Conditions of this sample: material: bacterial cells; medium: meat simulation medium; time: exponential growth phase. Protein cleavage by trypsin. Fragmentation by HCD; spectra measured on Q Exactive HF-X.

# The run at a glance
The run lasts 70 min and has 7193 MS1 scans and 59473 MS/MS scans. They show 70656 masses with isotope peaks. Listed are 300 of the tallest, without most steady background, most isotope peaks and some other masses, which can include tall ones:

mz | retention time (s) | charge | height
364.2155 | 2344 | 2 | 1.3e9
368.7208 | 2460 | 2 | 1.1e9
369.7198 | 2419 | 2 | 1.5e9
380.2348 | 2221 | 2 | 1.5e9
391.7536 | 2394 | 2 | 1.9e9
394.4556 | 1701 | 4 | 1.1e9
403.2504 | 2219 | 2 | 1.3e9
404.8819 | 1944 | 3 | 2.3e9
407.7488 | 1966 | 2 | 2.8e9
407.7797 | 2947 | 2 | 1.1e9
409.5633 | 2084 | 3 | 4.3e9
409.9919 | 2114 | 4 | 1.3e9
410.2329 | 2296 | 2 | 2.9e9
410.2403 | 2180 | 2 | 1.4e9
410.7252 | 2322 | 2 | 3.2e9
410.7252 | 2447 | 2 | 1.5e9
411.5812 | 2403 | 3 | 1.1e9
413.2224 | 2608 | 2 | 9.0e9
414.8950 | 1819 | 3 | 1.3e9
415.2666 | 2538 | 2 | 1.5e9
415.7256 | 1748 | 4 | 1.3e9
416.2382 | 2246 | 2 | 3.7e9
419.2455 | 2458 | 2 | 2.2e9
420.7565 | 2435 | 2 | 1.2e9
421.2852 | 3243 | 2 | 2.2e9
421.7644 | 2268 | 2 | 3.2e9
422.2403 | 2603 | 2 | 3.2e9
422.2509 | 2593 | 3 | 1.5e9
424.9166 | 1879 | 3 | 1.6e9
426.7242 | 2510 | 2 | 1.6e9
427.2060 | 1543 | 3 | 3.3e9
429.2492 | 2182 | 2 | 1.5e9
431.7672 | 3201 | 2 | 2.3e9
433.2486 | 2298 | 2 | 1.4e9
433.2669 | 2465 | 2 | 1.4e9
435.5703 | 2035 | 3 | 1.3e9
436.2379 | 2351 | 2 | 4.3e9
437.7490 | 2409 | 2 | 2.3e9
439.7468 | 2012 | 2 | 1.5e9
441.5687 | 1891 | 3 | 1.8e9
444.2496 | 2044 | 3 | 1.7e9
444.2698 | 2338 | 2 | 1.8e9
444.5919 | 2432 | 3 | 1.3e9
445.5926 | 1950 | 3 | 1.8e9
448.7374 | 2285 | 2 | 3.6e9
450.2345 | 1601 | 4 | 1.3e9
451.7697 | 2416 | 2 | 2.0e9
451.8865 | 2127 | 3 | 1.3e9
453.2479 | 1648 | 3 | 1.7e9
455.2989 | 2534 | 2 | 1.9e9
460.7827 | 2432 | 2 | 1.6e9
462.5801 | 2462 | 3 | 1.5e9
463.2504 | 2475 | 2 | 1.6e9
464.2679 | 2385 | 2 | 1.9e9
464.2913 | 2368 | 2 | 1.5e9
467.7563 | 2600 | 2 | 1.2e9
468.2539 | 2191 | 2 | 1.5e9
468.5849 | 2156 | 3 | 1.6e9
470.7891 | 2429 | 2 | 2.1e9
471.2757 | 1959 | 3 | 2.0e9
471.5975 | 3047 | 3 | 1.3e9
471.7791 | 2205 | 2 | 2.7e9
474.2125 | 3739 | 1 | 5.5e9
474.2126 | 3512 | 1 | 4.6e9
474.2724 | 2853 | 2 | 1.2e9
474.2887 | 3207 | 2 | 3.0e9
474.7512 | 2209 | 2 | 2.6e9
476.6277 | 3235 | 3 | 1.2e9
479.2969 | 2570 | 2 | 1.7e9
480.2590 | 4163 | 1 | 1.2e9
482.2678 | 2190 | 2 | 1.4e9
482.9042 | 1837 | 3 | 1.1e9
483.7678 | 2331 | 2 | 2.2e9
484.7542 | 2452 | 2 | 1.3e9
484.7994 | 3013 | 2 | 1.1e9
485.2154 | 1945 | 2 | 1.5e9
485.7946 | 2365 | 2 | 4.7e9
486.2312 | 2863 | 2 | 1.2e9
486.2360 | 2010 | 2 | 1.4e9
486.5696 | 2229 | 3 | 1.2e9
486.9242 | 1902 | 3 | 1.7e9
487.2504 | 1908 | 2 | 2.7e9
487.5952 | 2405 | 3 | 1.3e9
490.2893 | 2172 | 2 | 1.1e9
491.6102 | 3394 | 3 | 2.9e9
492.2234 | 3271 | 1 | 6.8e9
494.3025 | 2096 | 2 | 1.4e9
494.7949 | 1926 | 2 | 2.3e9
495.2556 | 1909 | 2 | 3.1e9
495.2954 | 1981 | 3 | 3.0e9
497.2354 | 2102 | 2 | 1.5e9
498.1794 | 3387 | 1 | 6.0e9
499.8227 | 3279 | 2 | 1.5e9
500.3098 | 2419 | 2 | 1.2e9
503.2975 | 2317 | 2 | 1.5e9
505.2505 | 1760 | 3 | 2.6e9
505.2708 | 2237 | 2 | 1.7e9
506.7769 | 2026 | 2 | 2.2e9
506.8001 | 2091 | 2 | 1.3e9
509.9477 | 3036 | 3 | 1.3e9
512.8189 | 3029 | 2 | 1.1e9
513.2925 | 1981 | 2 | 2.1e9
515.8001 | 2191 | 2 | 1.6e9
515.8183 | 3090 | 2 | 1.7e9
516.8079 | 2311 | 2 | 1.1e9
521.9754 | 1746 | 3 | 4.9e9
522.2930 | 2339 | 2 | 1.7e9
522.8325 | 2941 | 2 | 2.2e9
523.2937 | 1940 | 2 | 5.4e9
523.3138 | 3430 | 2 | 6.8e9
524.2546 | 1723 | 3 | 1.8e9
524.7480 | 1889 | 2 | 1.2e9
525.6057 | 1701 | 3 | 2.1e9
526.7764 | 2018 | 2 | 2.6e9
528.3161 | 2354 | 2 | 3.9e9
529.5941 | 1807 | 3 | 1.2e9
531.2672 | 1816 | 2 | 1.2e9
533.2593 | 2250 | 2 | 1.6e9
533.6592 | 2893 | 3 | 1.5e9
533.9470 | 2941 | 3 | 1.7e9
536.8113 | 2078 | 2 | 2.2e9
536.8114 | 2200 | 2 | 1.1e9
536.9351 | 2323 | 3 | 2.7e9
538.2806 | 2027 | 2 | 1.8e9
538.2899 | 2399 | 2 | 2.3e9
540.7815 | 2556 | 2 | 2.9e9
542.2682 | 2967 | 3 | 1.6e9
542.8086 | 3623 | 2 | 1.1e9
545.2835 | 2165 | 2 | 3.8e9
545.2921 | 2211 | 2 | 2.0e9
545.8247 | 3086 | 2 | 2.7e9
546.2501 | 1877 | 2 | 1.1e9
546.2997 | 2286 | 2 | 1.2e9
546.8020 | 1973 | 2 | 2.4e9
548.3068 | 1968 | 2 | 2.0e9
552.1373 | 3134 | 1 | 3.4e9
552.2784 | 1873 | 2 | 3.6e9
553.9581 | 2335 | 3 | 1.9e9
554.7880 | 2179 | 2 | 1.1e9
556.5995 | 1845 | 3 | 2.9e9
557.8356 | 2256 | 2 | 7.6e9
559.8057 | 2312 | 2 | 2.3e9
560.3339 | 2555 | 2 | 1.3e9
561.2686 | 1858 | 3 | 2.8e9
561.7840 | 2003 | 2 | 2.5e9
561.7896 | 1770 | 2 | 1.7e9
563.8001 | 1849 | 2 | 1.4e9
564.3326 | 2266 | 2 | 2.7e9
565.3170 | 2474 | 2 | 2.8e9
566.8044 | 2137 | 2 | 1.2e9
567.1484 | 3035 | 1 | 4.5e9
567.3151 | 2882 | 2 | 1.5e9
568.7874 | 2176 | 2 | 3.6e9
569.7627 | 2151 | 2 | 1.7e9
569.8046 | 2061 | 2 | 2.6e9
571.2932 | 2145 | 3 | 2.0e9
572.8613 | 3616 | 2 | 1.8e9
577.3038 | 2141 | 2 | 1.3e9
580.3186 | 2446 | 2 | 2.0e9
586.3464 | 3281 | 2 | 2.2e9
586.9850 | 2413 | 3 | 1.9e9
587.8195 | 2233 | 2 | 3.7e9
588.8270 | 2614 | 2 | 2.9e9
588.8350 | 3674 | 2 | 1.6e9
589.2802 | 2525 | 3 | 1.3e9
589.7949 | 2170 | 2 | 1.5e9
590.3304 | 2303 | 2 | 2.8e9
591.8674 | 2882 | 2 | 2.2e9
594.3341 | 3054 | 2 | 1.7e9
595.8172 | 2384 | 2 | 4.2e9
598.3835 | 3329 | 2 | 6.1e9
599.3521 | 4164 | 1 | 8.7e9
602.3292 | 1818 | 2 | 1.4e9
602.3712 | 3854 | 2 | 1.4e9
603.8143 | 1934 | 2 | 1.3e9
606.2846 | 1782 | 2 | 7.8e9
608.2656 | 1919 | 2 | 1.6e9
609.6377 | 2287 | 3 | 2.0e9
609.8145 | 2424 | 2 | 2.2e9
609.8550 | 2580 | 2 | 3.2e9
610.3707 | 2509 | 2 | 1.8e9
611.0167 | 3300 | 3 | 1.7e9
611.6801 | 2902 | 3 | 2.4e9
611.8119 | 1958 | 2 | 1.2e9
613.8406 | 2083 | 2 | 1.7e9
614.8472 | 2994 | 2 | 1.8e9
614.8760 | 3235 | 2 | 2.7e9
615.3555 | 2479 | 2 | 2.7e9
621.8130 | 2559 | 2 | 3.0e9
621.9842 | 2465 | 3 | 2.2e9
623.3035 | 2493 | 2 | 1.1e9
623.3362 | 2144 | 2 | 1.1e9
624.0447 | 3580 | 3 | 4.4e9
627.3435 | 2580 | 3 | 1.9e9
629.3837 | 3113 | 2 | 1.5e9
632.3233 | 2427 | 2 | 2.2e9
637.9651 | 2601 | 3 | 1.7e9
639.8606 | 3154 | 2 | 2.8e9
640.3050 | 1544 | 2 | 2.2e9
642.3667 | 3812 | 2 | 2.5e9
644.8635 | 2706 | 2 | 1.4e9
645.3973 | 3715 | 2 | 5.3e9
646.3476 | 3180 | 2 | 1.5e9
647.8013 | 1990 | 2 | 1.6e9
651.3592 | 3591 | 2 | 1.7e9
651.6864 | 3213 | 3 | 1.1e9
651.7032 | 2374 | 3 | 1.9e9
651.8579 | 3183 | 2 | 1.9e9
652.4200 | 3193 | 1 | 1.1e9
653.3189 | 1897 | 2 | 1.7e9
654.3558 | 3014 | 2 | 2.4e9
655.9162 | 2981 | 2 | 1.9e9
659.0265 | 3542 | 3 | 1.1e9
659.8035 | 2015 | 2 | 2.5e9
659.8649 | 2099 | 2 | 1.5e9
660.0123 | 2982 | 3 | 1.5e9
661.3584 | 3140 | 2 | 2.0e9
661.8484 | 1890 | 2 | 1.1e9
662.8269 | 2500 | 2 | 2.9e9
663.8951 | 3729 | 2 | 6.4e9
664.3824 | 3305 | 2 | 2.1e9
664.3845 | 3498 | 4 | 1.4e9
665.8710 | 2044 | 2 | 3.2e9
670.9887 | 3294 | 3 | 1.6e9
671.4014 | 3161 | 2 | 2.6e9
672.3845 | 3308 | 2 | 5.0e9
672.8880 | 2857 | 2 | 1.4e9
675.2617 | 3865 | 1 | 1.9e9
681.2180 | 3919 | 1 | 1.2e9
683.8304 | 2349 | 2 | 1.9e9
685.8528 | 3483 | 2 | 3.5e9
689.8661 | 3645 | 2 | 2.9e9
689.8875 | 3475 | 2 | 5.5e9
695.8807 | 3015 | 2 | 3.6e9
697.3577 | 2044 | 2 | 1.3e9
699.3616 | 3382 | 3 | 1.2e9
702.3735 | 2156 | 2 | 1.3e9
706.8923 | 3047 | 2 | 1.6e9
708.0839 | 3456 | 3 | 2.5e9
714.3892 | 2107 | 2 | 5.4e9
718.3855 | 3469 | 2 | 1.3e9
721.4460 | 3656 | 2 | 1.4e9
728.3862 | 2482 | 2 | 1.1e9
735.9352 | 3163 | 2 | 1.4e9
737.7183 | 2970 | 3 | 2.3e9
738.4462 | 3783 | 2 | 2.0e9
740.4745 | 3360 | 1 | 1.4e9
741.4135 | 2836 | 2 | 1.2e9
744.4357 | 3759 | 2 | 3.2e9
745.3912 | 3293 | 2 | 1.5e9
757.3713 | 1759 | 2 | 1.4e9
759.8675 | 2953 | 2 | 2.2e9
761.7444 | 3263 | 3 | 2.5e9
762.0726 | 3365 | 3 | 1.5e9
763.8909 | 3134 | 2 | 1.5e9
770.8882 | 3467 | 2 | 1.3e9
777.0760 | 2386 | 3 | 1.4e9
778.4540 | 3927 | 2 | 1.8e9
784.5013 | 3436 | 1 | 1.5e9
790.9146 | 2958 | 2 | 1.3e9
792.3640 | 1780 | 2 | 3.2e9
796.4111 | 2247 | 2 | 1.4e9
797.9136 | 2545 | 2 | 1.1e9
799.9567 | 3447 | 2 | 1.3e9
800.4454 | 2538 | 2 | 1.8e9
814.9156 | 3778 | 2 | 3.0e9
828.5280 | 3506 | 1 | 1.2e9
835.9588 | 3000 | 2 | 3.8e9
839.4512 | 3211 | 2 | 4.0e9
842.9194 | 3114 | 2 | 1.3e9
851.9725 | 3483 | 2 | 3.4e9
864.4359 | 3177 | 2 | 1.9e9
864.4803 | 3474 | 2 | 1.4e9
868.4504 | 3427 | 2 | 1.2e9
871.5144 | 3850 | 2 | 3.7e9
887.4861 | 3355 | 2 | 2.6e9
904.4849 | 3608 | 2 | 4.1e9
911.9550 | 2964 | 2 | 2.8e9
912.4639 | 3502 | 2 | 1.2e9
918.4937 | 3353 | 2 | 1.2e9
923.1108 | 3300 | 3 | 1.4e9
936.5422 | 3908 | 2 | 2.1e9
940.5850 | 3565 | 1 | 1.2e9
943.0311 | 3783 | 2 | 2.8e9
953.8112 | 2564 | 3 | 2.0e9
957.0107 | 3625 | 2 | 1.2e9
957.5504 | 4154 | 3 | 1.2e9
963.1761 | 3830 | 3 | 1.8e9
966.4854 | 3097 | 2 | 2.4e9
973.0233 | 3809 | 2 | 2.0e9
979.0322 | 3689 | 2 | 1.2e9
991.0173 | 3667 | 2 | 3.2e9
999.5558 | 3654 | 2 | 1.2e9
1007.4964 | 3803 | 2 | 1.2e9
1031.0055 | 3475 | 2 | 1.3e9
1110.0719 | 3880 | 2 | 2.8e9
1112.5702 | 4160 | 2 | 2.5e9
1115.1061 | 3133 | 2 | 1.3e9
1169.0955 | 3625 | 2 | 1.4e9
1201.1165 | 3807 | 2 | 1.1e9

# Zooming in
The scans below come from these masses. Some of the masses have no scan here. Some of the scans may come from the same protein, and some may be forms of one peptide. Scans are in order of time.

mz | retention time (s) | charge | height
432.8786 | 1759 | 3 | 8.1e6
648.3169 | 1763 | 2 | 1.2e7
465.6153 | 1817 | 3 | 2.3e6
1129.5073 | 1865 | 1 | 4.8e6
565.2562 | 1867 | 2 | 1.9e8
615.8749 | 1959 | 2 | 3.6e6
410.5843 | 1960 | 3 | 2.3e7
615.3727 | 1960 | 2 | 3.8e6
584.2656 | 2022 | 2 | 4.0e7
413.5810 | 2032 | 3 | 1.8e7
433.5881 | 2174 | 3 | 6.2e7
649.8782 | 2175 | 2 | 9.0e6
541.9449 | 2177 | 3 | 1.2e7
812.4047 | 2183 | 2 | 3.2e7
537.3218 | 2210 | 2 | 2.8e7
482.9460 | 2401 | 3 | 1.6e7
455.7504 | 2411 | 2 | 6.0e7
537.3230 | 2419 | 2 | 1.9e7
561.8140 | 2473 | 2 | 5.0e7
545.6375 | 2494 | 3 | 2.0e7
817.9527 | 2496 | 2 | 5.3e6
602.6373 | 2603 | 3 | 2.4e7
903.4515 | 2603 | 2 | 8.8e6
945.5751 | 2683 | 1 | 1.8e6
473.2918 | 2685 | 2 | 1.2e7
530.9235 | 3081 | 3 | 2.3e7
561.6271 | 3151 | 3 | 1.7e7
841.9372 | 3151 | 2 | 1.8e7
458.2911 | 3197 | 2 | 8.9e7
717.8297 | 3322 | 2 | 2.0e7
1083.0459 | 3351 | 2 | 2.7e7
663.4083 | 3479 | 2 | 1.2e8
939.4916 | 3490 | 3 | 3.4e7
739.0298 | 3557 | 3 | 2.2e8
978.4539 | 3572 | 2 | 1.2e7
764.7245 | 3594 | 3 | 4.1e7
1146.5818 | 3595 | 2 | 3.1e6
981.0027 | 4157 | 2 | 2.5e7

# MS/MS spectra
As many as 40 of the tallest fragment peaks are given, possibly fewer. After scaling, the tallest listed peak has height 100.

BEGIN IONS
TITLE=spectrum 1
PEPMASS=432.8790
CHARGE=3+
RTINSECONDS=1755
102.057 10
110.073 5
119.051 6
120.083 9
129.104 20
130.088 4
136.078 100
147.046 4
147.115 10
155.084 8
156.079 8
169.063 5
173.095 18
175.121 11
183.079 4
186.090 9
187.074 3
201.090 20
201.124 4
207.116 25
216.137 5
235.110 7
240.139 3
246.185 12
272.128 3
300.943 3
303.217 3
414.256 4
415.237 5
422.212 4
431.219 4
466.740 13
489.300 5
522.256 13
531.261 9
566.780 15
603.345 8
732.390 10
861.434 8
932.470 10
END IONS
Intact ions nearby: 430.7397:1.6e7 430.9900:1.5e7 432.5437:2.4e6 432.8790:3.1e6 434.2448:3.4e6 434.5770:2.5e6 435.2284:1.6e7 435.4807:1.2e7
Ranked matches: {"YAEAEENWRK picked at isotope +1": "confident, 99%"}
Interpreted peaks: 136.078 Y immonium, 207.116 a2, 129.104 y1-H2O, 201.090 AE internal, 173.095 AE-CO internal, 566.780 y9 2+, 466.740 y7 2+, 522.256 y8-H2O 2+, 147.115 y1, 932.470 y7, 732.390 y5, 102.057 E immonium, 531.261 y8 2+, 603.345 y4, 861.434 y6, 235.110 b2, 489.300 y3, 130.088 y1-NH3, 422.212 y6-H2O 2+, 183.079 AE-H2O internal, 431.219 y6 2+, 272.128 AEA internal, 303.217 y2

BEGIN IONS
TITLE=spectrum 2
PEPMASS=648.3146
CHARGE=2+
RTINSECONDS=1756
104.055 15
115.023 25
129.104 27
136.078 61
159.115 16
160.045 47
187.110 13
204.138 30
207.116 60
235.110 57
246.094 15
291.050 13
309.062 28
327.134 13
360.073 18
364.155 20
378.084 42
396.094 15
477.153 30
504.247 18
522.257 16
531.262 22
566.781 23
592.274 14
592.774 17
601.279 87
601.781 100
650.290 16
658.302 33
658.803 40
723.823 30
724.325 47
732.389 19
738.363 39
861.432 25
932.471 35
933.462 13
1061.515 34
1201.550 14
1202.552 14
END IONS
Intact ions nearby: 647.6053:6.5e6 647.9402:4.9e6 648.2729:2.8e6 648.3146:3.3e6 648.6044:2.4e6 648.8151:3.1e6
Ranked matches: {"YAEAEENWRK": "confident, 99%"}
Interpreted peaks: 136.078 Y immonium, 207.116 a2, 235.110 b2, 932.471 y7, 1061.515 y8, 129.104 y1-H2O, 861.432 y6, 566.781 y9 2+, 531.262 y8 2+, 364.155 b3, 732.389 y5, 522.257 y8-H2O 2+

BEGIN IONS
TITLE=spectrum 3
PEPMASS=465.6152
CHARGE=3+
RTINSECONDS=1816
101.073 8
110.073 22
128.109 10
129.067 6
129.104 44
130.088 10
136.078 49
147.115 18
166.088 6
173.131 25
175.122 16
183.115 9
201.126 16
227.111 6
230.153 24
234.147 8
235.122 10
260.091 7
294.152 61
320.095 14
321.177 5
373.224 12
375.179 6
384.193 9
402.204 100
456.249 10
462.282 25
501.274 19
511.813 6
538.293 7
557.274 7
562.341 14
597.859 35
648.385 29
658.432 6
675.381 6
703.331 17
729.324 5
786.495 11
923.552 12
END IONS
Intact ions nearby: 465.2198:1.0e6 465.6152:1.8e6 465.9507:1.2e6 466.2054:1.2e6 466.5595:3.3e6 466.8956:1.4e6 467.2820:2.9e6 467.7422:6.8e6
Ranked matches: {"VTATVHQELIKR": "confident, 99%"}
Interpreted peaks: 597.859 y10 2+, 648.385 y11 2+, 173.131 a2, 462.282 y7 2+, 110.073 H immonium, 201.126 b2, 175.122 y1, 562.341 y9 2+, 923.552 y7, 786.495 y6, 183.115 b2-H2O, 101.073 Q immonium, 538.293 b10-NH3 2+, 658.432 y5, 511.813 y8 2+

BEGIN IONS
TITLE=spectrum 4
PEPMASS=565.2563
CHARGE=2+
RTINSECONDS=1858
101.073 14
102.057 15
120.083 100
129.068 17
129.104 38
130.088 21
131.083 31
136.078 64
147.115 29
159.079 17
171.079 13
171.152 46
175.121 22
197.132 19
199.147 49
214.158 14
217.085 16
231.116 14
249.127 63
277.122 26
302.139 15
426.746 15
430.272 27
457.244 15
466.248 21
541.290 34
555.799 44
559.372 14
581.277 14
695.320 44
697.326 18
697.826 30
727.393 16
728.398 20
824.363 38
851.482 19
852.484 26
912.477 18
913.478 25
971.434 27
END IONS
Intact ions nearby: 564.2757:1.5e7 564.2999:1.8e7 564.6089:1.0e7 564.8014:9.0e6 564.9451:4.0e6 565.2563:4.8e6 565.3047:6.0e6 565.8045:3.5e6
Ranked matches: {"SAFENDYQR": "confident, 99%"}
Interpreted peaks: 120.083 F immonium, 136.078 Y immonium, 695.320 y5, 824.363 y6, 131.083 a2, 971.434 y7, 175.121 y1, 466.248 y3, 159.079 b2, 102.057 E immonium, 101.073 Q immonium, 581.277 y4

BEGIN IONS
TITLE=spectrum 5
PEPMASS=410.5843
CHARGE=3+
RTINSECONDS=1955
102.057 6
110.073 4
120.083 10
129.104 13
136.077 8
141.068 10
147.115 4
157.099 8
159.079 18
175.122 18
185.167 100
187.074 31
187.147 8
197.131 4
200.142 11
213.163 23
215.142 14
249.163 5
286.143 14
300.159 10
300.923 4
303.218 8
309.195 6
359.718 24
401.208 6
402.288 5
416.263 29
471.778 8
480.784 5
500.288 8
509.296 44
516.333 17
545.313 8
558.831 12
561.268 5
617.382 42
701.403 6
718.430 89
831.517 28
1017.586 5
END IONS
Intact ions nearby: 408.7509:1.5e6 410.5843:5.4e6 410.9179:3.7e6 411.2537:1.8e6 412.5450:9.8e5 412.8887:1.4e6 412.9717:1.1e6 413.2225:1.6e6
Ranked matches: {"IVGEITTNVKR": "confident, 99%"}
Interpreted peaks: 185.167 a2, 718.430 y6, 509.296 y9 2+, 617.382 y5, 187.074 GE internal, 416.263 y7 2+, 831.517 y7, 359.718 y6 2+, 213.163 b2, 175.122 y1, 159.079 GE-CO internal, 516.333 y4, 286.143 VGE internal, 215.142 IT internal, 129.104 VG-CO internal, 558.831 y10 2+, 300.159 GEI internal, 187.147 IT-CO internal, 500.288 y9-H2O 2+, 303.218 y2, 157.099 VG internal, 471.778 y8-H2O 2+, 102.057 E immonium, 309.195 y5 2+, 701.403 y6-NH3, 401.208 GEIT internal, 480.784 y8 2+, 402.288 y3, 1017.586 y9, 197.131 IT-H2O internal

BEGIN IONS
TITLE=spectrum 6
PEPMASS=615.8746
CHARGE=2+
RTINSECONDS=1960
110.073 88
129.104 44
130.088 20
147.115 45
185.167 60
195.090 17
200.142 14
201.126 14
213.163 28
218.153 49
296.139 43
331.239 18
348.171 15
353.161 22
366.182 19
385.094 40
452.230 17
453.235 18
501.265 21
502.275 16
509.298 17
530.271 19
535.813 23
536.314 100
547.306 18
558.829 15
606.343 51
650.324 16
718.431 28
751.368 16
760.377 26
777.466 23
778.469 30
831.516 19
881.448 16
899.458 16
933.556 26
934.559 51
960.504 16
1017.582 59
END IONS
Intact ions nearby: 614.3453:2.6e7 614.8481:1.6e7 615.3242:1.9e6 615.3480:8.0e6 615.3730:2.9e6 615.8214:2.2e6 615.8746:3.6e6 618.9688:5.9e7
Ranked matches: {"IVGEITTNVKR picked at isotope +1": "likely, 80%", "other": "unlikely, 20%"}
Interpreted peaks: 185.167 a2, 1017.582 y9, 213.163 b2, 718.431 y6, 831.516 y7, 509.298 y9 2+, 558.829 y10 2+

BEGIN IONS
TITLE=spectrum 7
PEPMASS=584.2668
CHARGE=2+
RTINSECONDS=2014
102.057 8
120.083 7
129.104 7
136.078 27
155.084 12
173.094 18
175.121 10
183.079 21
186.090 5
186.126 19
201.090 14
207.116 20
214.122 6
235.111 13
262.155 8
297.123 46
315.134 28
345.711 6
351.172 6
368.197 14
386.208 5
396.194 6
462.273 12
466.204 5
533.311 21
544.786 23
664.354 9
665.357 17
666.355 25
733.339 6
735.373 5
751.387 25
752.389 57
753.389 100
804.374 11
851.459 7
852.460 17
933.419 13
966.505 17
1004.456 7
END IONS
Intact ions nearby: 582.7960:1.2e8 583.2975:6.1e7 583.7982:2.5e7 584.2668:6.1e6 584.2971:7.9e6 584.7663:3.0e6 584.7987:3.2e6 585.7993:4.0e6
Relative to scan 2, this peptide measures about 128.10 Da lighter. Recurring here: scan 2's b2. Moved by the same mass: that scan's y6 to 733.339 (y5 here), y7 to 804.374 (y6 here), y8 to 933.419 (y7 here).
Ranked matches: {"YAEAEENWR": "confident, 99%"}
Interpreted peaks: 136.078 Y immonium, 207.116 a2, 933.419 y7, 235.111 b2, 804.374 y6, 175.121 y1, 102.057 E immonium, 1004.456 y8, 733.339 y5

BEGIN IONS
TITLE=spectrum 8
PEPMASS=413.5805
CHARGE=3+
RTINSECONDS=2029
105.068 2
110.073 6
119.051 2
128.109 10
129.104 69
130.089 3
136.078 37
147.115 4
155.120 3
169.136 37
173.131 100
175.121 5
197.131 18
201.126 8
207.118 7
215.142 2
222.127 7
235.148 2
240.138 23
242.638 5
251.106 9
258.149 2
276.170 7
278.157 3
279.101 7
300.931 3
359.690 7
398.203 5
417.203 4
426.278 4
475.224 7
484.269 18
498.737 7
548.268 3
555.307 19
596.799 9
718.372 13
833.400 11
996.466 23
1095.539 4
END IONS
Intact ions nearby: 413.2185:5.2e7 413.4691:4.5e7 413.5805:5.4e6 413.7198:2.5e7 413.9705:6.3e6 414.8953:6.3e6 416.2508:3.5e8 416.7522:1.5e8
Ranked matches: {"VTATVHQELIK": "possible, 60%", "other": "possible, 40%"}
Interpreted peaks: 173.131 a2, 201.126 b2, 110.073 H immonium, 147.115 y1

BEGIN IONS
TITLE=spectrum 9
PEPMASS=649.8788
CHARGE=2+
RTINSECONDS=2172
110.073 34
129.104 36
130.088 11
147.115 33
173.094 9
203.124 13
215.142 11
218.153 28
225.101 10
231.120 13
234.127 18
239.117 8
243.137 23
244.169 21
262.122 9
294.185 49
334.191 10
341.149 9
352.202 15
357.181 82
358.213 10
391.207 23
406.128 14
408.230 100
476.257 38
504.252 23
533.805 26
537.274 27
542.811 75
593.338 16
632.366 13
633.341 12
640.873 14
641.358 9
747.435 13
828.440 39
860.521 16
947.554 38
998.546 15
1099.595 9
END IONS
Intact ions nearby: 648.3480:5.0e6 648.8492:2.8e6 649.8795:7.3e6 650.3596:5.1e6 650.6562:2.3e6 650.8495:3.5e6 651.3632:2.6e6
Ranked matches: {"LTHSIEVSTIAK": "likely, 65%", "LTHSLEVSTIAK": "unlikely, 30%"}
The sequence fits with Ile and with Leu.
Interpreted peaks, assuming the first: 542.811 y10 2+, 947.554 y9, 129.104 y1-H2O, 110.073 H immonium, 147.115 y1, 218.153 y2, 533.805 y10-H2O 2+, 593.338 y11 2+, 860.521 y8, 352.202 b3, 640.873 precursor-H2O 2+, 747.435 y7, 130.088 y1-NH3, 215.142 b2, 334.191 b3-H2O

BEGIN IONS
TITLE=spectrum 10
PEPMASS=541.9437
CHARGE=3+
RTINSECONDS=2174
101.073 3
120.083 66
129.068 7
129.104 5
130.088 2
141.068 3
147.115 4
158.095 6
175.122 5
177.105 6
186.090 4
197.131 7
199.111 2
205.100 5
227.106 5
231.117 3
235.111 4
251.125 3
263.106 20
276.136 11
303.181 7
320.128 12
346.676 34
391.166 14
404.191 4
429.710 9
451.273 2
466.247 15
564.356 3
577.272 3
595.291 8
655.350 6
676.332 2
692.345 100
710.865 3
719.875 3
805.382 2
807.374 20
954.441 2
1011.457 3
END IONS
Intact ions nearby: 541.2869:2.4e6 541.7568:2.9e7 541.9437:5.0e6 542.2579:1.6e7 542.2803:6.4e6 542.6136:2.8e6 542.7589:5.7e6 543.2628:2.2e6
Ranked matches: {"NAEGQDDTTKLYLR": "probable, 90%"}
Interpreted peaks: 158.095 a2, 655.350 y11 2+, 175.122 y1, 186.090 b2, 710.865 y12-H2O 2+, 719.875 y12 2+, 101.073 Q immonium, 564.356 y4, 451.273 y3

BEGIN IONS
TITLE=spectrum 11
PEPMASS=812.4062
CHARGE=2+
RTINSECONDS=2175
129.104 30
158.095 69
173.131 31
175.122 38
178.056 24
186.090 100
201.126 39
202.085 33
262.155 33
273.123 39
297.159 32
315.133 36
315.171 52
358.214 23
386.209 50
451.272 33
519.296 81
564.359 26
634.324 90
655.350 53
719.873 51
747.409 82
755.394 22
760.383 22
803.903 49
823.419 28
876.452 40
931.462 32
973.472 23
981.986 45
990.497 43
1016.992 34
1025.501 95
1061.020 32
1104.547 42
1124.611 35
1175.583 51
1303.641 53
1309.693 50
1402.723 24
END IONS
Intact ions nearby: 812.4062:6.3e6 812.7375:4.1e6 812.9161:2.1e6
Same neutral mass as scan 10, at another charge and at about the same time. Recurring here: that scan's b2, y1, y3, y4, y11 2+ and y12 2+.
Ranked matches: {"NAEGQDDTTKLYLR": "probable, 90%"}
Interpreted peaks: 186.090 b2, 158.095 a2, 655.350 y11 2+, 719.873 y12 2+, 1309.693 y11, 803.903 precursor-NH3 2+, 175.122 y1, 315.133 b3, 1124.611 y9, 451.272 y3, 564.359 y4, 755.394 y13 2+

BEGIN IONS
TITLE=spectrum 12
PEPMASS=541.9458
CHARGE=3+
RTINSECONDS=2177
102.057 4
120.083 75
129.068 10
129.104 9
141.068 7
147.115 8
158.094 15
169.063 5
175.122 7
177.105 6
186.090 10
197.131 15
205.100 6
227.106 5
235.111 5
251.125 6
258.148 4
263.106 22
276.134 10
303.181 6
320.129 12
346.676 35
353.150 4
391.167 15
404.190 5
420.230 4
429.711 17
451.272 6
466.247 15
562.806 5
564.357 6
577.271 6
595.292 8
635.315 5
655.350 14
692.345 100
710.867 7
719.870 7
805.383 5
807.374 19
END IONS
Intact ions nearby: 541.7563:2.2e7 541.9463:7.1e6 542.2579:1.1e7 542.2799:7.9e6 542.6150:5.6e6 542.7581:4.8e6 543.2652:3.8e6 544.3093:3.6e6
Same precursor as scan 10 and at about the same time. Shared peaks include scan 10's b2, y1, y3, y4, y11 2+ and y12 2+.
Ranked matches: {"NAEGQDDTTKLYLR": "probable, 90%"}
Interpreted peaks: 158.094 a2, 655.350 y11 2+, 186.090 b2, 175.122 y1, 710.867 y12-H2O 2+, 719.870 y12 2+, 564.357 y4, 451.272 y3, 169.063 b2-NH3, 562.806 y9 2+, 102.057 E immonium

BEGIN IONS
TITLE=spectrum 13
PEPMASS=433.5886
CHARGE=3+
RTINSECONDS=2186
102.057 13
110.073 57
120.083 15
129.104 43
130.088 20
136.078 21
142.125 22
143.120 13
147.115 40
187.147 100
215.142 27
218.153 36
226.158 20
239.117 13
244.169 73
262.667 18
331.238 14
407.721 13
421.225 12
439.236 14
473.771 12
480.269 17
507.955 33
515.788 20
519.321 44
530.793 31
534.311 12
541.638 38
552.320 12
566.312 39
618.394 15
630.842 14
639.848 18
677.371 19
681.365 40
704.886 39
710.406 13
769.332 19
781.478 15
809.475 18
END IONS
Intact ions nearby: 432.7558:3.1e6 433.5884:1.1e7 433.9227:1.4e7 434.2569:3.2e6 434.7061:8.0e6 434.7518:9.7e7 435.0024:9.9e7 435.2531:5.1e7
Ranked matches: {"LTHSIEVSTIAK": "likely, 65%", "LTHSLEVSTIAK": "unlikely, 30%"}
The sequence fits with Ile and with Leu.
Interpreted peaks, assuming the first: 187.147 a2, 110.073 H immonium, 519.321 y5, 129.104 y1-H2O, 147.115 y1, 681.365 b6, 218.153 y2, 215.142 b2, 130.088 y1-NH3, 618.394 y6, 331.238 y3, 439.236 b4, 102.057 E immonium, 239.117 TH internal, 534.311 b5-H2O, 552.320 b5, 421.225 b4-H2O

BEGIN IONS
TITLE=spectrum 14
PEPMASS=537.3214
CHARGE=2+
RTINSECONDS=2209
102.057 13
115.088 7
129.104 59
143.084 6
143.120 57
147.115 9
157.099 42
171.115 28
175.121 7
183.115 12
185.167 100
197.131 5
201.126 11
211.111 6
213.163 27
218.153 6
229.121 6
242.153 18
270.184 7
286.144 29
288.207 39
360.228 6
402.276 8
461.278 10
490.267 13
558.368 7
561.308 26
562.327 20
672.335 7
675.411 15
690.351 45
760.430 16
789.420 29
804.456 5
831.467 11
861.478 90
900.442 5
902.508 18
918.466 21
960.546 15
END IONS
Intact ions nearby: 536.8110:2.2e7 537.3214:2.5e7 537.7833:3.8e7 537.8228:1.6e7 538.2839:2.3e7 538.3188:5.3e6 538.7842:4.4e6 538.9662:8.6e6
Relative to scan 5, the neutral mass is about 156.10 Da lighter. The peaks in common include scan 5's b2. Shifted by that mass: that scan's y2 to 147.115 (y1 here), y4 to 360.228 (y3 here), y5 to 461.278 (y4 here), y6 to 562.327 (y5 here), y7 to 675.411 (y6 here).
Ranked matches: {"IVGEITTNVK": "confident, 99%"}
Interpreted peaks: 185.167 a2, 861.478 y8, 129.104 y1-H2O, 286.144 VGE internal, 213.163 b2, 562.327 y5, 675.411 y6, 960.546 y9, 102.057 E immonium, 461.278 y4, 147.115 y1, 270.184 b3, 360.228 y3, 804.456 y7
Probable second peptide in the scan: GIAASDGVAIAK, charge 2, m/z 536.81; its peaks: 171.115 b2, 218.153 y2, 242.153 b3, 402.276 y4, 558.368 y6, 760.430 y8, 831.467 y9, 902.508 y10

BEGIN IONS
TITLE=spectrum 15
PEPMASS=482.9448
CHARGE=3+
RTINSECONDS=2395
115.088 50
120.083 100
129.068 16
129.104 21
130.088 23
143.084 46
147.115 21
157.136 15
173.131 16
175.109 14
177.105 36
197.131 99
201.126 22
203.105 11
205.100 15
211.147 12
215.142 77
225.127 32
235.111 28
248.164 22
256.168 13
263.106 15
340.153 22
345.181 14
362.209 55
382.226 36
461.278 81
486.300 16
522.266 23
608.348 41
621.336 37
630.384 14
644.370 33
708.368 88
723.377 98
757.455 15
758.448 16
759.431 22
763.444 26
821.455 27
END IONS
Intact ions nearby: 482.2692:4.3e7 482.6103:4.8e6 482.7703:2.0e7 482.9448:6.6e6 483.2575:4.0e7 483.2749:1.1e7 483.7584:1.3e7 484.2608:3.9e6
Ranked matches: {"LQDKTQVFPLEK picked at isotope +1": "unlikely, 35%", "other": "likely, 65%"}
Interpreted peaks: 120.083 F immonium, 225.127 b2-NH3, 130.088 y1-NH3, 340.153 b3-NH3, 147.115 y1, 486.300 y4

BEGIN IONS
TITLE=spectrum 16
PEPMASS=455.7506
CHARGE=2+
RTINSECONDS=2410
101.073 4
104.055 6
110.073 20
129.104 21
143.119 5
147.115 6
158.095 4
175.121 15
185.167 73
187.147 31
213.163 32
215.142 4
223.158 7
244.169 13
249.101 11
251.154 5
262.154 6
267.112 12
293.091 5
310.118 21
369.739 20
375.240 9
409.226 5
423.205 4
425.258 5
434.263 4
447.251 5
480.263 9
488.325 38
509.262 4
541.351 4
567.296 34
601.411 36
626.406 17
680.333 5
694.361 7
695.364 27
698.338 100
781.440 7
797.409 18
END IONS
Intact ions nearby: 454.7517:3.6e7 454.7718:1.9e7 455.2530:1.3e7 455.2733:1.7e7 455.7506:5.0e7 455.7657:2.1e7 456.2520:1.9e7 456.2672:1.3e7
Ranked matches: {"IVMSASFR": "confident, 99%"}
Interpreted peaks: 698.338 y6, 185.167 a2, 567.296 y5, 213.163 b2, 797.409 y7, 175.121 y1, 480.263 y4, 104.055 M immonium, 409.226 y3, 680.333 y6-H2O, 158.095 y1-NH3

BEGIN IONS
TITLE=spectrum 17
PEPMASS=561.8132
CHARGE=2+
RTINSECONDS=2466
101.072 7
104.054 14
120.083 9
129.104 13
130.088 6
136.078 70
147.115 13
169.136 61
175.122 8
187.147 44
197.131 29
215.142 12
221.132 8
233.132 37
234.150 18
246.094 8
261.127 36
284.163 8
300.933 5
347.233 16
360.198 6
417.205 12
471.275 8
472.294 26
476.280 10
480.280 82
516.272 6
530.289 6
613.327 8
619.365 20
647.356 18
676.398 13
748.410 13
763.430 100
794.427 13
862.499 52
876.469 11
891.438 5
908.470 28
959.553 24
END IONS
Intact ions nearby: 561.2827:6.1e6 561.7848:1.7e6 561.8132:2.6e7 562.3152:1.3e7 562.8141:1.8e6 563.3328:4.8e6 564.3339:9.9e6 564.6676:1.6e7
Ranked matches: {"YPVSSLEISK": "confident, 99%"}
Interpreted peaks: 763.430 y7, 480.280 y9 2+, 136.078 Y immonium, 169.136 PV-CO internal, 862.499 y8, 233.132 a2, 261.127 b2, 197.131 PV internal, 959.553 y9, 234.150 y2, 347.233 y3, 676.398 y6, 147.115 y1, 129.104 y1-H2O, 417.205 SSLE internal, 476.280 y4, 471.275 y9-H2O 2+, 284.163 PVS internal, 613.327 PVSSLE internal, 130.088 y1-NH3, 360.198 b3
Probable second peptide in the scan: MNQEFPSIR, charge 2, m/z 561.28; its peaks: 175.122 y1, 246.094 b2, 472.294 y4, 619.365 y5, 748.410 y6, 876.469 y7

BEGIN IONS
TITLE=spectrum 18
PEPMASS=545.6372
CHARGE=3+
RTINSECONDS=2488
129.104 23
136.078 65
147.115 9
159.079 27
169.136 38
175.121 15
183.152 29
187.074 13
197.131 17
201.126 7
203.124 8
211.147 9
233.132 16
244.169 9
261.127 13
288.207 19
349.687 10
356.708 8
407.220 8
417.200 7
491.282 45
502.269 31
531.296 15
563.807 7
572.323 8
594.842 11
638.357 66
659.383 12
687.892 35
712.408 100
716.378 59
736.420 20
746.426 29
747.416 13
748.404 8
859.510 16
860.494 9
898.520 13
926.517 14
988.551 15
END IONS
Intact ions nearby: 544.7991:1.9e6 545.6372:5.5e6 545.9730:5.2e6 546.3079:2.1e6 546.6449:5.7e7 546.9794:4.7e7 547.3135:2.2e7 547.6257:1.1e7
Relative to scan 17, this peptide measures about 512.28 Da heavier. Shared peaks include scan 17's b2. Moved by the same mass, divided by the ion's charge: scan 17's y2 to 746.426 (y6 here), y3 to 859.510 (y7 here), y4 to 988.551 (y8 here), y9 2+ to 736.420 (y13 2+ here).
Ranked matches: {"YPVSSLEISKNEIR": "confident, 99%"}
Interpreted peaks: 638.357 y11 2+, 136.078 Y immonium, 491.282 y13 3+, 687.892 y12 2+, 746.426 y6, 736.420 y13 2+, 288.207 y2, 859.510 y7, 233.132 a2, 531.296 y4, 988.551 y8, 175.121 y1, 261.127 b2, 594.842 y10 2+

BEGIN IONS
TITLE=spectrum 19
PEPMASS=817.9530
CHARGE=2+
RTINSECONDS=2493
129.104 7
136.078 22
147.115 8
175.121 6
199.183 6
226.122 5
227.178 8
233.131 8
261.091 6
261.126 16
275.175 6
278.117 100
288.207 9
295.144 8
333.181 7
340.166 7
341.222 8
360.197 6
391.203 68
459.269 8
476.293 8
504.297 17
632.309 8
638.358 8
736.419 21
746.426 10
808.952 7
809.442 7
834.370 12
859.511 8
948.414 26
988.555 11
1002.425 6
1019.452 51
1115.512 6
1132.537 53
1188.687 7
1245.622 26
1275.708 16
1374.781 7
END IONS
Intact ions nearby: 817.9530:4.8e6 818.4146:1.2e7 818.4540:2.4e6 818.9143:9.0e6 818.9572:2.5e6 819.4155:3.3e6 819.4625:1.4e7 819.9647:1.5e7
Same neutral mass as scan 18, at another charge and at about the same time. Shared peaks include that scan's b2, y1, y2, y6, y7, y8, y11 2+ and y13 2+.
Ranked matches: {"YPVSSLEISKNEIR": "confident, 99%"}
Interpreted peaks: 136.078 Y immonium, 736.419 y13 2+, 261.126 b2, 1275.708 y11, 988.555 y8, 746.426 y6, 288.207 y2, 859.511 y7, 233.131 a2, 638.358 y11 2+, 1374.781 y12, 808.952 precursor-H2O 2+, 809.442 precursor-NH3 2+, 360.197 b3, 175.121 y1

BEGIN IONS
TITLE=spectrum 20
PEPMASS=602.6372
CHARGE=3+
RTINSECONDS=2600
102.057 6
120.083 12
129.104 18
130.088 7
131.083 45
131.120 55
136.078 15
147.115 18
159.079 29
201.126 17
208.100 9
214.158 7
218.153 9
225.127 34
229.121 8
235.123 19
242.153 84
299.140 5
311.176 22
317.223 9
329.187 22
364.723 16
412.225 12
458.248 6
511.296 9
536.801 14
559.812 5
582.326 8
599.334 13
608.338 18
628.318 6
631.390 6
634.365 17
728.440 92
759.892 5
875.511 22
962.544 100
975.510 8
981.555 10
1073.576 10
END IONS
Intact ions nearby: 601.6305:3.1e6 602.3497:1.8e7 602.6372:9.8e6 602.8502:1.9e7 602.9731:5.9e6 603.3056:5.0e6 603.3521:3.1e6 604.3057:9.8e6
Ranked matches: {"SAETSDPHTFVPNYLK": "probable, 90%"}
Interpreted peaks: 131.083 a2, 159.079 b2, 311.176 VPN internal, 129.104 y1-H2O, 147.115 y1, 608.338 y10 2+, 634.365 y5, 136.078 Y immonium, 599.334 y10-H2O 2+, 120.083 F immonium, 981.555 y8, 130.088 y1-NH3, 102.057 E immonium, 458.248 FVPN internal, 559.812 y9 2+, 759.892 y13 2+
Probable second peptide in the scan: LQSFPSNIVAK, charge 2, m/z 602.35; its peaks: 218.153 y2, 242.153 b2, 317.223 y3, 329.187 b3, 631.390 y6, 728.440 y7, 875.511 y8, 962.544 y9

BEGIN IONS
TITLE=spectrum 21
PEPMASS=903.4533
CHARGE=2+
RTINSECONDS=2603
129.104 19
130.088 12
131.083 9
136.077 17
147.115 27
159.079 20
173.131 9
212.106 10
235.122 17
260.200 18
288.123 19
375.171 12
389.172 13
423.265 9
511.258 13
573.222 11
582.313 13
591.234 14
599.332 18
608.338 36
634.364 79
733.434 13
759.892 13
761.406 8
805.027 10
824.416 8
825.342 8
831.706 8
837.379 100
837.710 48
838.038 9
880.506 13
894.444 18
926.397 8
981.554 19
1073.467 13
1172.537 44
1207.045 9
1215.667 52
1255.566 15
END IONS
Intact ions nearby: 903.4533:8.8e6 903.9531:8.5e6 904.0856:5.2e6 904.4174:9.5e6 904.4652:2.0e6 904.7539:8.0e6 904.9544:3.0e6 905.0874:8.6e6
Same neutral mass as scan 20, at another charge and at about the same time. Recurring here: that scan's b2, y1, y5, y8, y10 2+ and y13 2+.
Ranked matches: {"SAETSDPHTFVPNYLK": "confident, 99%"}
Interpreted peaks: 634.364 y5, 1215.667 y10, 1172.537 b11, 608.338 y10 2+, 147.115 y1, 159.079 b2, 981.554 y8, 288.123 b3, 129.104 y1-H2O, 599.332 y10-H2O 2+, 260.200 y2, 894.444 precursor-H2O 2+, 136.077 Y immonium, 235.122 PH internal, 591.234 b6, 389.172 b4, 582.313 PHTFV internal, 759.892 y13 2+, 733.434 y6, 1073.467 b10, 880.506 y7, 130.088 y1-NH3, 375.171 PNY internal, 573.222 b6-H2O, 212.106 PN internal, 423.265 y3, 131.083 a2, 824.416 y14 2+, 825.342 b8, 926.397 b9

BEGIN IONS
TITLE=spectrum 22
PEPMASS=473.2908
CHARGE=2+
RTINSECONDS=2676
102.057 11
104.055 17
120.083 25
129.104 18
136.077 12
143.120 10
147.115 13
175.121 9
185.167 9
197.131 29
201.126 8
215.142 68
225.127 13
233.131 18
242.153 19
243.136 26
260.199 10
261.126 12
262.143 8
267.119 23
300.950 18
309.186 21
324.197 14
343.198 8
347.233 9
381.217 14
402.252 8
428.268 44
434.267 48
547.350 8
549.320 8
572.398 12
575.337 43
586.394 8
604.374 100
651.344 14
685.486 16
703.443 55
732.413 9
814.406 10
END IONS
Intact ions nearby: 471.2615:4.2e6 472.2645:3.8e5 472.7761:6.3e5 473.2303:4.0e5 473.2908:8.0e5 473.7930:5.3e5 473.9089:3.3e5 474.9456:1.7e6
Ranked matches: {"ELVGISSLK": "confident, 99%"}
Interpreted peaks: 604.374 y6, 215.142 a2, 703.443 y7, 434.267 y4, 243.136 b2, 129.104 y1-H2O, 381.217 b4-H2O, 324.197 b3-H2O, 225.127 b2-H2O, 147.115 y1, 102.057 a1, 260.199 y2, 347.233 y3, 547.350 y5, 201.126 IS internal

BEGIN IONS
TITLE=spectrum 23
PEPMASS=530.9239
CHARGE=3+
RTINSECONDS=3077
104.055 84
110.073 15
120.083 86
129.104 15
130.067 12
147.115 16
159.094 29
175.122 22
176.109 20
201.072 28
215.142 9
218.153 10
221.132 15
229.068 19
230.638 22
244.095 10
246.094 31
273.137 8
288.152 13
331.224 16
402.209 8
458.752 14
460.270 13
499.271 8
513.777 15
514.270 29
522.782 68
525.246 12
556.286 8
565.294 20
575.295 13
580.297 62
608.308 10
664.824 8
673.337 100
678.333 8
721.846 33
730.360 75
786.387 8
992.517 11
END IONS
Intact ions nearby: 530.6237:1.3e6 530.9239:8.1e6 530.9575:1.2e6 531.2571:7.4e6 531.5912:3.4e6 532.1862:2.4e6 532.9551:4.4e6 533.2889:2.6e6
Ranked matches: {"MNWDQLLDDERR": "confident, 99%"}
Interpreted peaks: 673.337 y10 2+, 104.055 M immonium, 730.360 y11 2+, 522.782 y8 2+, 580.297 y9 2+, 721.846 y11-NH3 2+, 246.094 b2, 159.094 W immonium, 514.270 y8-NH3 2+, 230.638 y3 2+, 175.122 y1, 229.068 b2-NH3, 331.224 y2, 513.777 y8-H2O 2+, 458.752 y7 2+, 460.270 y3, 288.152 y4 2+, 575.295 y4, 525.246 precursor-NH3 3+, 244.095 DQ internal, 402.209 y6 2+, 664.824 y10-NH3 2+, 786.387 y6-NH3

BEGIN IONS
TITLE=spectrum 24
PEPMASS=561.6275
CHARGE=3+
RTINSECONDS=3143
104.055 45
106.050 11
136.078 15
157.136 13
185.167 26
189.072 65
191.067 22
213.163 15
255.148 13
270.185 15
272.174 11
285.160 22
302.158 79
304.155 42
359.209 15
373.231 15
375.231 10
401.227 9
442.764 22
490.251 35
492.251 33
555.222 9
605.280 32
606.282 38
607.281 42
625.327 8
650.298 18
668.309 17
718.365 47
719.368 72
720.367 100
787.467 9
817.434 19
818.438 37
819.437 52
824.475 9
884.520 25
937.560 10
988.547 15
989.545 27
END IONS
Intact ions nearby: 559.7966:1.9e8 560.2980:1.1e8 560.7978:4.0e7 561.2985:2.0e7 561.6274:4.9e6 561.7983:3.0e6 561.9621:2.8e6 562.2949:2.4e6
Ranked matches: {"NHSESLMPAIDEVIK": "probable, 90%"}
Interpreted peaks: 104.055 M immonium, 884.520 y8, 442.764 y8 2+, 650.298 b6-H2O, 668.309 b6, 555.222 b5, 787.467 y7

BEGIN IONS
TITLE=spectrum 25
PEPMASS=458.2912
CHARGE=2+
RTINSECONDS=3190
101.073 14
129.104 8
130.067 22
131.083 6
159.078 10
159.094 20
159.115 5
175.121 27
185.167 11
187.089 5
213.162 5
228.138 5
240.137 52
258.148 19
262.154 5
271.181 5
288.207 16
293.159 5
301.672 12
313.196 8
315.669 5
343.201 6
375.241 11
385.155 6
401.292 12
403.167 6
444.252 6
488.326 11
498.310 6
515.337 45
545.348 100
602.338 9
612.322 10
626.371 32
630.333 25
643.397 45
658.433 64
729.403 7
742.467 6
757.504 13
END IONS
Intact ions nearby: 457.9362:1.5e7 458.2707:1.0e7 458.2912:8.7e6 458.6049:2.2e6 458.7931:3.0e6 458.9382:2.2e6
Ranked matches: {"ASVLGLLSR": "confident, 99%"}
Interpreted peaks: 545.348 y5, 658.433 y6, 240.137 b3-H2O, 175.121 y1, 258.148 b3, 757.504 y7, 185.167 VL-CO internal, 375.241 y3, 488.326 y4, 159.078 b2, 131.083 a2, 262.154 y2, 213.162 VL internal
Probable second peptide in the scan: KVDTWVQNLLR, charge 3, m/z 457.94; its peaks: 288.207 y2, 343.201 b3, 401.292 y3, 444.252 b4, 515.337 y4, 630.333 b5, 643.397 y5, 729.403 b6, 742.467 y6

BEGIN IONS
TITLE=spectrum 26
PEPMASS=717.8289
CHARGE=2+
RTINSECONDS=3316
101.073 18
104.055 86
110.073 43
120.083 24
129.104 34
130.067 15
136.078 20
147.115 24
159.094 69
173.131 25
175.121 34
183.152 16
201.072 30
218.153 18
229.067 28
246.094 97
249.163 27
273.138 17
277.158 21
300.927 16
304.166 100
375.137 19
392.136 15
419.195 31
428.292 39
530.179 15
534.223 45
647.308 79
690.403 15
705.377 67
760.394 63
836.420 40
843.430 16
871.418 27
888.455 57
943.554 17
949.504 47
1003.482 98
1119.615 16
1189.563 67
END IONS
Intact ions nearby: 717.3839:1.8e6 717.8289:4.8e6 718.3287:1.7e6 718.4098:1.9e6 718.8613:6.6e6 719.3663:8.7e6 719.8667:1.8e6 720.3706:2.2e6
Against scan 23, the neutral mass is about 156.11 Da lighter. The peaks in common include scan 23's b2 and y1. Shifted by that mass: that scan's y3 to 304.166 (y2 here), y4 to 419.195 (y3 here).
Ranked matches: {"MNWDQLLDDER": "confident, 99%"}
Interpreted peaks: 304.166 y2, 1003.482 y8, 246.094 b2, 104.055 M immonium, 647.308 y5, 159.094 W immonium, 1189.563 y9, 760.394 y6, 888.455 y7, 534.223 y4, 175.121 y1, 419.195 y3, 229.067 b2-NH3, 101.073 Q immonium, 530.179 b4-NH3

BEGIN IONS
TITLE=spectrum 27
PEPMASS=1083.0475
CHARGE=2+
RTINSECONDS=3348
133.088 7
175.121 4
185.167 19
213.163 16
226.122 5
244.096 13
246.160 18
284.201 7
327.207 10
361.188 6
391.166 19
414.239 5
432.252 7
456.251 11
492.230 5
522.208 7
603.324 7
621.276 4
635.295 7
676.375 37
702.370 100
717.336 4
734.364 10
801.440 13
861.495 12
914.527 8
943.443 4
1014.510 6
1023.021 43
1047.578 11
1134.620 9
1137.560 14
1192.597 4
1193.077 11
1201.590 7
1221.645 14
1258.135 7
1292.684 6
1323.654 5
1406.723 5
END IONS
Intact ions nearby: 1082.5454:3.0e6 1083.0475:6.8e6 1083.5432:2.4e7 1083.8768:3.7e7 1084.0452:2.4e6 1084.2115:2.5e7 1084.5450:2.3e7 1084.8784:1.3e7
Ranked matches: {"VLAANC[+57.0215]ENASGYLVPIMDAR picked at isotope +1": "confident, 99%"}
Interpreted peaks: 702.370 y6, 185.167 a2, 246.160 y2, 213.163 b2, 1221.645 y11, 244.096 EN internal, 801.440 y7, 1134.620 y10, 914.527 y8, 284.201 b3, 1292.684 y12, 361.188 y3, 492.230 y4, 1406.723 y13, 943.443 b9, 175.121 y1

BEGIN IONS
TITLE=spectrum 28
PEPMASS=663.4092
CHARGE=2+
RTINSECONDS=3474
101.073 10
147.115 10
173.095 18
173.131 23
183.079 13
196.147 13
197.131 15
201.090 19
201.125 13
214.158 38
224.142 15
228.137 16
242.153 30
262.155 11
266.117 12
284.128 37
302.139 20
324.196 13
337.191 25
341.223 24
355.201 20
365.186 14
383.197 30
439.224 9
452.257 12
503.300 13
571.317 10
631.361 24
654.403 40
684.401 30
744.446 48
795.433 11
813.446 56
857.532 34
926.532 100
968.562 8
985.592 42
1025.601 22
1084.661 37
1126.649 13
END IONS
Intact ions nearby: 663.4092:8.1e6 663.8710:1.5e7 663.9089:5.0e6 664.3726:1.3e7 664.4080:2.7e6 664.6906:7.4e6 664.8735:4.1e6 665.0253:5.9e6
Ranked matches: {"QLVQILQQLSR": "confident, 99%"}
Interpreted peaks: 744.446 y6, 985.592 y8, 654.403 precursor-H2O 2+, 214.158 a2, 1084.661 y9, 857.532 y7, 242.153 b2, 341.223 b3, 631.361 y5, 173.131 LS-CO internal, 228.137 VQ internal, 224.142 b2-H2O, 201.125 LS internal, 324.196 b3-NH3, 503.300 y4, 452.257 b4-NH3, 262.155 y2, 101.073 a1, 968.562 y8-NH3

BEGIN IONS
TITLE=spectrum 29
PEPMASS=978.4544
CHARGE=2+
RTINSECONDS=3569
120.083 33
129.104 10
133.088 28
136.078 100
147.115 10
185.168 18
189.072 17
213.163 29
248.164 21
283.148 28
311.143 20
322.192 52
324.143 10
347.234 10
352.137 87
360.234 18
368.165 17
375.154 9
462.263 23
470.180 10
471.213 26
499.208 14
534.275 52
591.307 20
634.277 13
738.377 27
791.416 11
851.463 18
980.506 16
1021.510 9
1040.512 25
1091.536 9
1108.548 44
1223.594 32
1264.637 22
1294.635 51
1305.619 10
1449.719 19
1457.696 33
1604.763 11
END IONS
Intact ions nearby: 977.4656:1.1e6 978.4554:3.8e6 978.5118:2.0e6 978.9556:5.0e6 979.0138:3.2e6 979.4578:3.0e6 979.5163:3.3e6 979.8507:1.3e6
Ranked matches: {"MGYFYADQELFEDVTK": "confident, 99%"}
Interpreted peaks: 136.078 Y immonium, 352.137 b3, 1294.635 y11, 1457.696 y12, 120.083 F immonium, 1223.594 y10, 283.148 YF-CO internal, 738.377 y6, 471.213 a4, 462.263 y4, 248.164 y2, 591.307 y5, 311.143 YF internal, 851.463 y7, 189.072 b2, 368.165 GYF internal, 980.506 y8, 499.208 b4, 1604.763 y13, 324.143 a3, 147.115 y1, 347.234 y3, 129.104 y1-H2O, 1091.536 y9-NH3
Probable second peptide in the scan: IVFFGGAGVSTESGIPDFR, charge 2, m/z 978.52; its peaks: 213.163 b2, 322.192 y2, 360.234 b3, 534.275 y4, 791.416 y7, 1021.510 y9, 1108.548 y10, 1264.637 y12, 1449.719 y15

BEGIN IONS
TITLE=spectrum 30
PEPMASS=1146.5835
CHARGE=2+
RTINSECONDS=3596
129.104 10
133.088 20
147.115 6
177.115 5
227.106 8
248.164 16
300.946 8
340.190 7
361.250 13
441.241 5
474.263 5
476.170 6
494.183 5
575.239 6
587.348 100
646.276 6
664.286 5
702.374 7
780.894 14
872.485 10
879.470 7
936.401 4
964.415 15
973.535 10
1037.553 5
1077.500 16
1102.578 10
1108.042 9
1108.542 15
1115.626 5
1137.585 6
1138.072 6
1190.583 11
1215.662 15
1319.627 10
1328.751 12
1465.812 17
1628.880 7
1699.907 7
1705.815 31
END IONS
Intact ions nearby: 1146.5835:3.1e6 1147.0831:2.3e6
Ranked matches: {"SMGSMVAYHLLETGLDPELTK": "confident, 99%"}
Interpreted peaks: 587.348 y5, 1705.815 b16, 1465.812 y13, 1077.500 b10, 248.164 y2, 1215.662 y11, 964.415 b9, 361.250 y3, 1328.751 y12, 1190.583 b11, 973.535 y9, 1319.627 b12, 1102.578 y10, 872.485 y8, 129.104 y1-H2O, 227.106 PE internal, 340.190 PEL internal, 1628.880 y14, 1699.907 y15, 702.374 y6, 1137.585 precursor-H2O 2+, 147.115 y1, 646.276 b7-H2O, 1138.072 precursor-NH3 2+, 575.239 b6-H2O, 476.170 b5-H2O, 441.241 PELT internal, 1037.553 y19 2+, 494.183 b5, 664.286 b7

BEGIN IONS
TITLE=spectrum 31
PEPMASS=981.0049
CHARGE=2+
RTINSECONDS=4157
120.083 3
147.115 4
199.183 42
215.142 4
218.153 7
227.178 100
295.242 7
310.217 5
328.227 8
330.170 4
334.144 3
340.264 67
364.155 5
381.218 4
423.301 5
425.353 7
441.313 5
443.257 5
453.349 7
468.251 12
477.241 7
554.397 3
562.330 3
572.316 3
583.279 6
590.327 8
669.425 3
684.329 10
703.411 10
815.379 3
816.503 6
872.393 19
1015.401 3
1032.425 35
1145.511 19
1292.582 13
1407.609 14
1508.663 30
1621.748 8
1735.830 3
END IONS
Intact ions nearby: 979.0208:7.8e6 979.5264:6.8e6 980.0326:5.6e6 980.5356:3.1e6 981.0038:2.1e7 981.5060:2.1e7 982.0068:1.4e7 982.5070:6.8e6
Ranked matches: {"LLLITDFIC[+57.0215]GMTDSYAK": "confident, 99%"}
Interpreted peaks: 227.178 b2, 340.264 b3, 199.183 a2, 1032.425 y9, 1508.663 y13, 872.393 y8, 1145.511 y10, 1407.609 y12, 1292.582 y11, 468.251 y4, 684.329 y6, 1621.748 y14, 328.227 LIT internal, 477.241 ITDF internal, 425.353 a4, 218.153 y2, 453.349 b4, 816.503 b7, 583.279 y5, 441.313 LLIT internal, 443.257 LITD internal, 364.155 TDF internal, 310.217 LIT-H2O internal, 215.142 IT internal, 381.218 y3, 147.115 y1, 330.170 ITD internal, 1015.401 y9-NH3, 120.083 F immonium, 554.397 b5, 669.425 b6

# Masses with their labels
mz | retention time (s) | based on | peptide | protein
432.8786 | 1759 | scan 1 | YAEAEENWRK picked at isotope +1 | tsaB
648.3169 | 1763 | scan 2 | YAEAEENWRK | tsaB
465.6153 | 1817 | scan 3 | VTATVHQELIKR | a variant or close relative of Deoxyguanosinetriphosphate triphosphohydrolase (A0A7Z8D1G7)
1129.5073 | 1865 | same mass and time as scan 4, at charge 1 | SAFENDYQR | Deoxyguanosinetriphosphate triphosphohydrolase (A0A7Z8D1G7)
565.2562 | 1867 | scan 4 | SAFENDYQR | Deoxyguanosinetriphosphate triphosphohydrolase (A0A7Z8D1G7)
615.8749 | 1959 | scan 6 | IVGEITTNVKR picked at isotope +1 (uncertain) | tsaB, if the peptide is right
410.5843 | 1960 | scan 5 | IVGEITTNVKR | tsaB
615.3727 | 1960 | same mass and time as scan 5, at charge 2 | IVGEITTNVKR | tsaB
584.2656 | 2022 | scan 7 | YAEAEENWR | tsaB
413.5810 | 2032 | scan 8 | VTATVHQELIK (uncertain) | a variant or close relative of Deoxyguanosinetriphosphate triphosphohydrolase (A0A7Z8D1G7), if the peptide is right
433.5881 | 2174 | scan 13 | LTHSIEVSTIAK (I or L uncertain) | Deoxyguanosinetriphosphate triphosphohydrolase (A0A7Z8D1G7)
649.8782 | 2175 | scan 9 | LTHSIEVSTIAK (I or L uncertain) | Deoxyguanosinetriphosphate triphosphohydrolase (A0A7Z8D1G7)
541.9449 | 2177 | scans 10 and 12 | NAEGQDDTTKLYLR | Deoxyguanosinetriphosphate triphosphohydrolase (A0A7Z8D1G7)
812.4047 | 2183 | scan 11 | NAEGQDDTTKLYLR | Deoxyguanosinetriphosphate triphosphohydrolase (A0A7Z8D1G7)
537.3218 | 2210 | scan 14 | IVGEITTNVK | tsaB
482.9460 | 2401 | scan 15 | LQDKTQVFPLEK picked at isotope +1 (only a guess) | Deoxyguanosinetriphosphate triphosphohydrolase (A0A7Z8D1G7), if the peptide is right
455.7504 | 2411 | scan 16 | IVMSASFR | Deoxyguanosinetriphosphate triphosphohydrolase (A0A7Z8D1G7)
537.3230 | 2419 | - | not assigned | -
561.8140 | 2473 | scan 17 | YPVSSLEISK | Deoxyguanosinetriphosphate triphosphohydrolase (A0A7Z8D1G7)
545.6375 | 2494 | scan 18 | YPVSSLEISKNEIR | Deoxyguanosinetriphosphate triphosphohydrolase (A0A7Z8D1G7)
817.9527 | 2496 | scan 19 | YPVSSLEISKNEIR | Deoxyguanosinetriphosphate triphosphohydrolase (A0A7Z8D1G7)
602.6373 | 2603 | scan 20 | SAETSDPHTFVPNYLK | tsaB
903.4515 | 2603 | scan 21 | SAETSDPHTFVPNYLK | tsaB
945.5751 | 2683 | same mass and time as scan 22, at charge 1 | ELVGISSLK | tsaB
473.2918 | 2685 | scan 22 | ELVGISSLK | tsaB
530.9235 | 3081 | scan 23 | MNWDQLLDDERR | Deoxyguanosinetriphosphate triphosphohydrolase (A0A7Z8D1G7)
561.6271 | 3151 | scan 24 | NHSESLMPAIDEVIK | tsaB
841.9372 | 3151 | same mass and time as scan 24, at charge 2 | NHSESLMPAIDEVIK | tsaB
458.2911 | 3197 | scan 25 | ASVLGLLSR | tsaB
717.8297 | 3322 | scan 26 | MNWDQLLDDER | Deoxyguanosinetriphosphate triphosphohydrolase (A0A7Z8D1G7)
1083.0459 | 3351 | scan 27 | VLAANC[+57.0215]ENASGYLVPIMDAR picked at isotope +1 | tsaB
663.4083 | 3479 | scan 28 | QLVQILQQLSR | Deoxyguanosinetriphosphate triphosphohydrolase (A0A7Z8D1G7)
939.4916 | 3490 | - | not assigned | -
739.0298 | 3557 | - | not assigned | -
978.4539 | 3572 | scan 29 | MGYFYADQELFEDVTK | Deoxyguanosinetriphosphate triphosphohydrolase (A0A7Z8D1G7)
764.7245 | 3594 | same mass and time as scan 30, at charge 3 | SMGSMVAYHLLETGLDPELTK | Deoxyguanosinetriphosphate triphosphohydrolase (A0A7Z8D1G7)
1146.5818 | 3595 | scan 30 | SMGSMVAYHLLETGLDPELTK | Deoxyguanosinetriphosphate triphosphohydrolase (A0A7Z8D1G7)
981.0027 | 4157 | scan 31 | LLLITDFIC[+57.0215]GMTDSYAK | Deoxyguanosinetriphosphate triphosphohydrolase (A0A7Z8D1G7)

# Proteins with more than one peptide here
- Scans 1, 2, 5, 7, 14, 20, 21, 22, 24, 25 and 27: 9 peptides of tRNA (Adenosine(37)-N6)-threonylcarbamoyltransferase complex dimerization subunit type 1 TsaB (tsaB, A0A2R7ZWK3). These scans cover residues 23-48, 89-117 and 192-226 of its 240 residues. Scan 6 may belong here too.
- Scans 3, 4, 9, 10, 11, 12, 13, 16, 17, 18, 19, 23, 26, 28, 29, 30 and 31: 13 peptides of Deoxyguanosinetriphosphate triphosphohydrolase (CKN69_04815, A0A7Z8D1G7) or of its close relatives. Scans 8 and 15 may belong here too.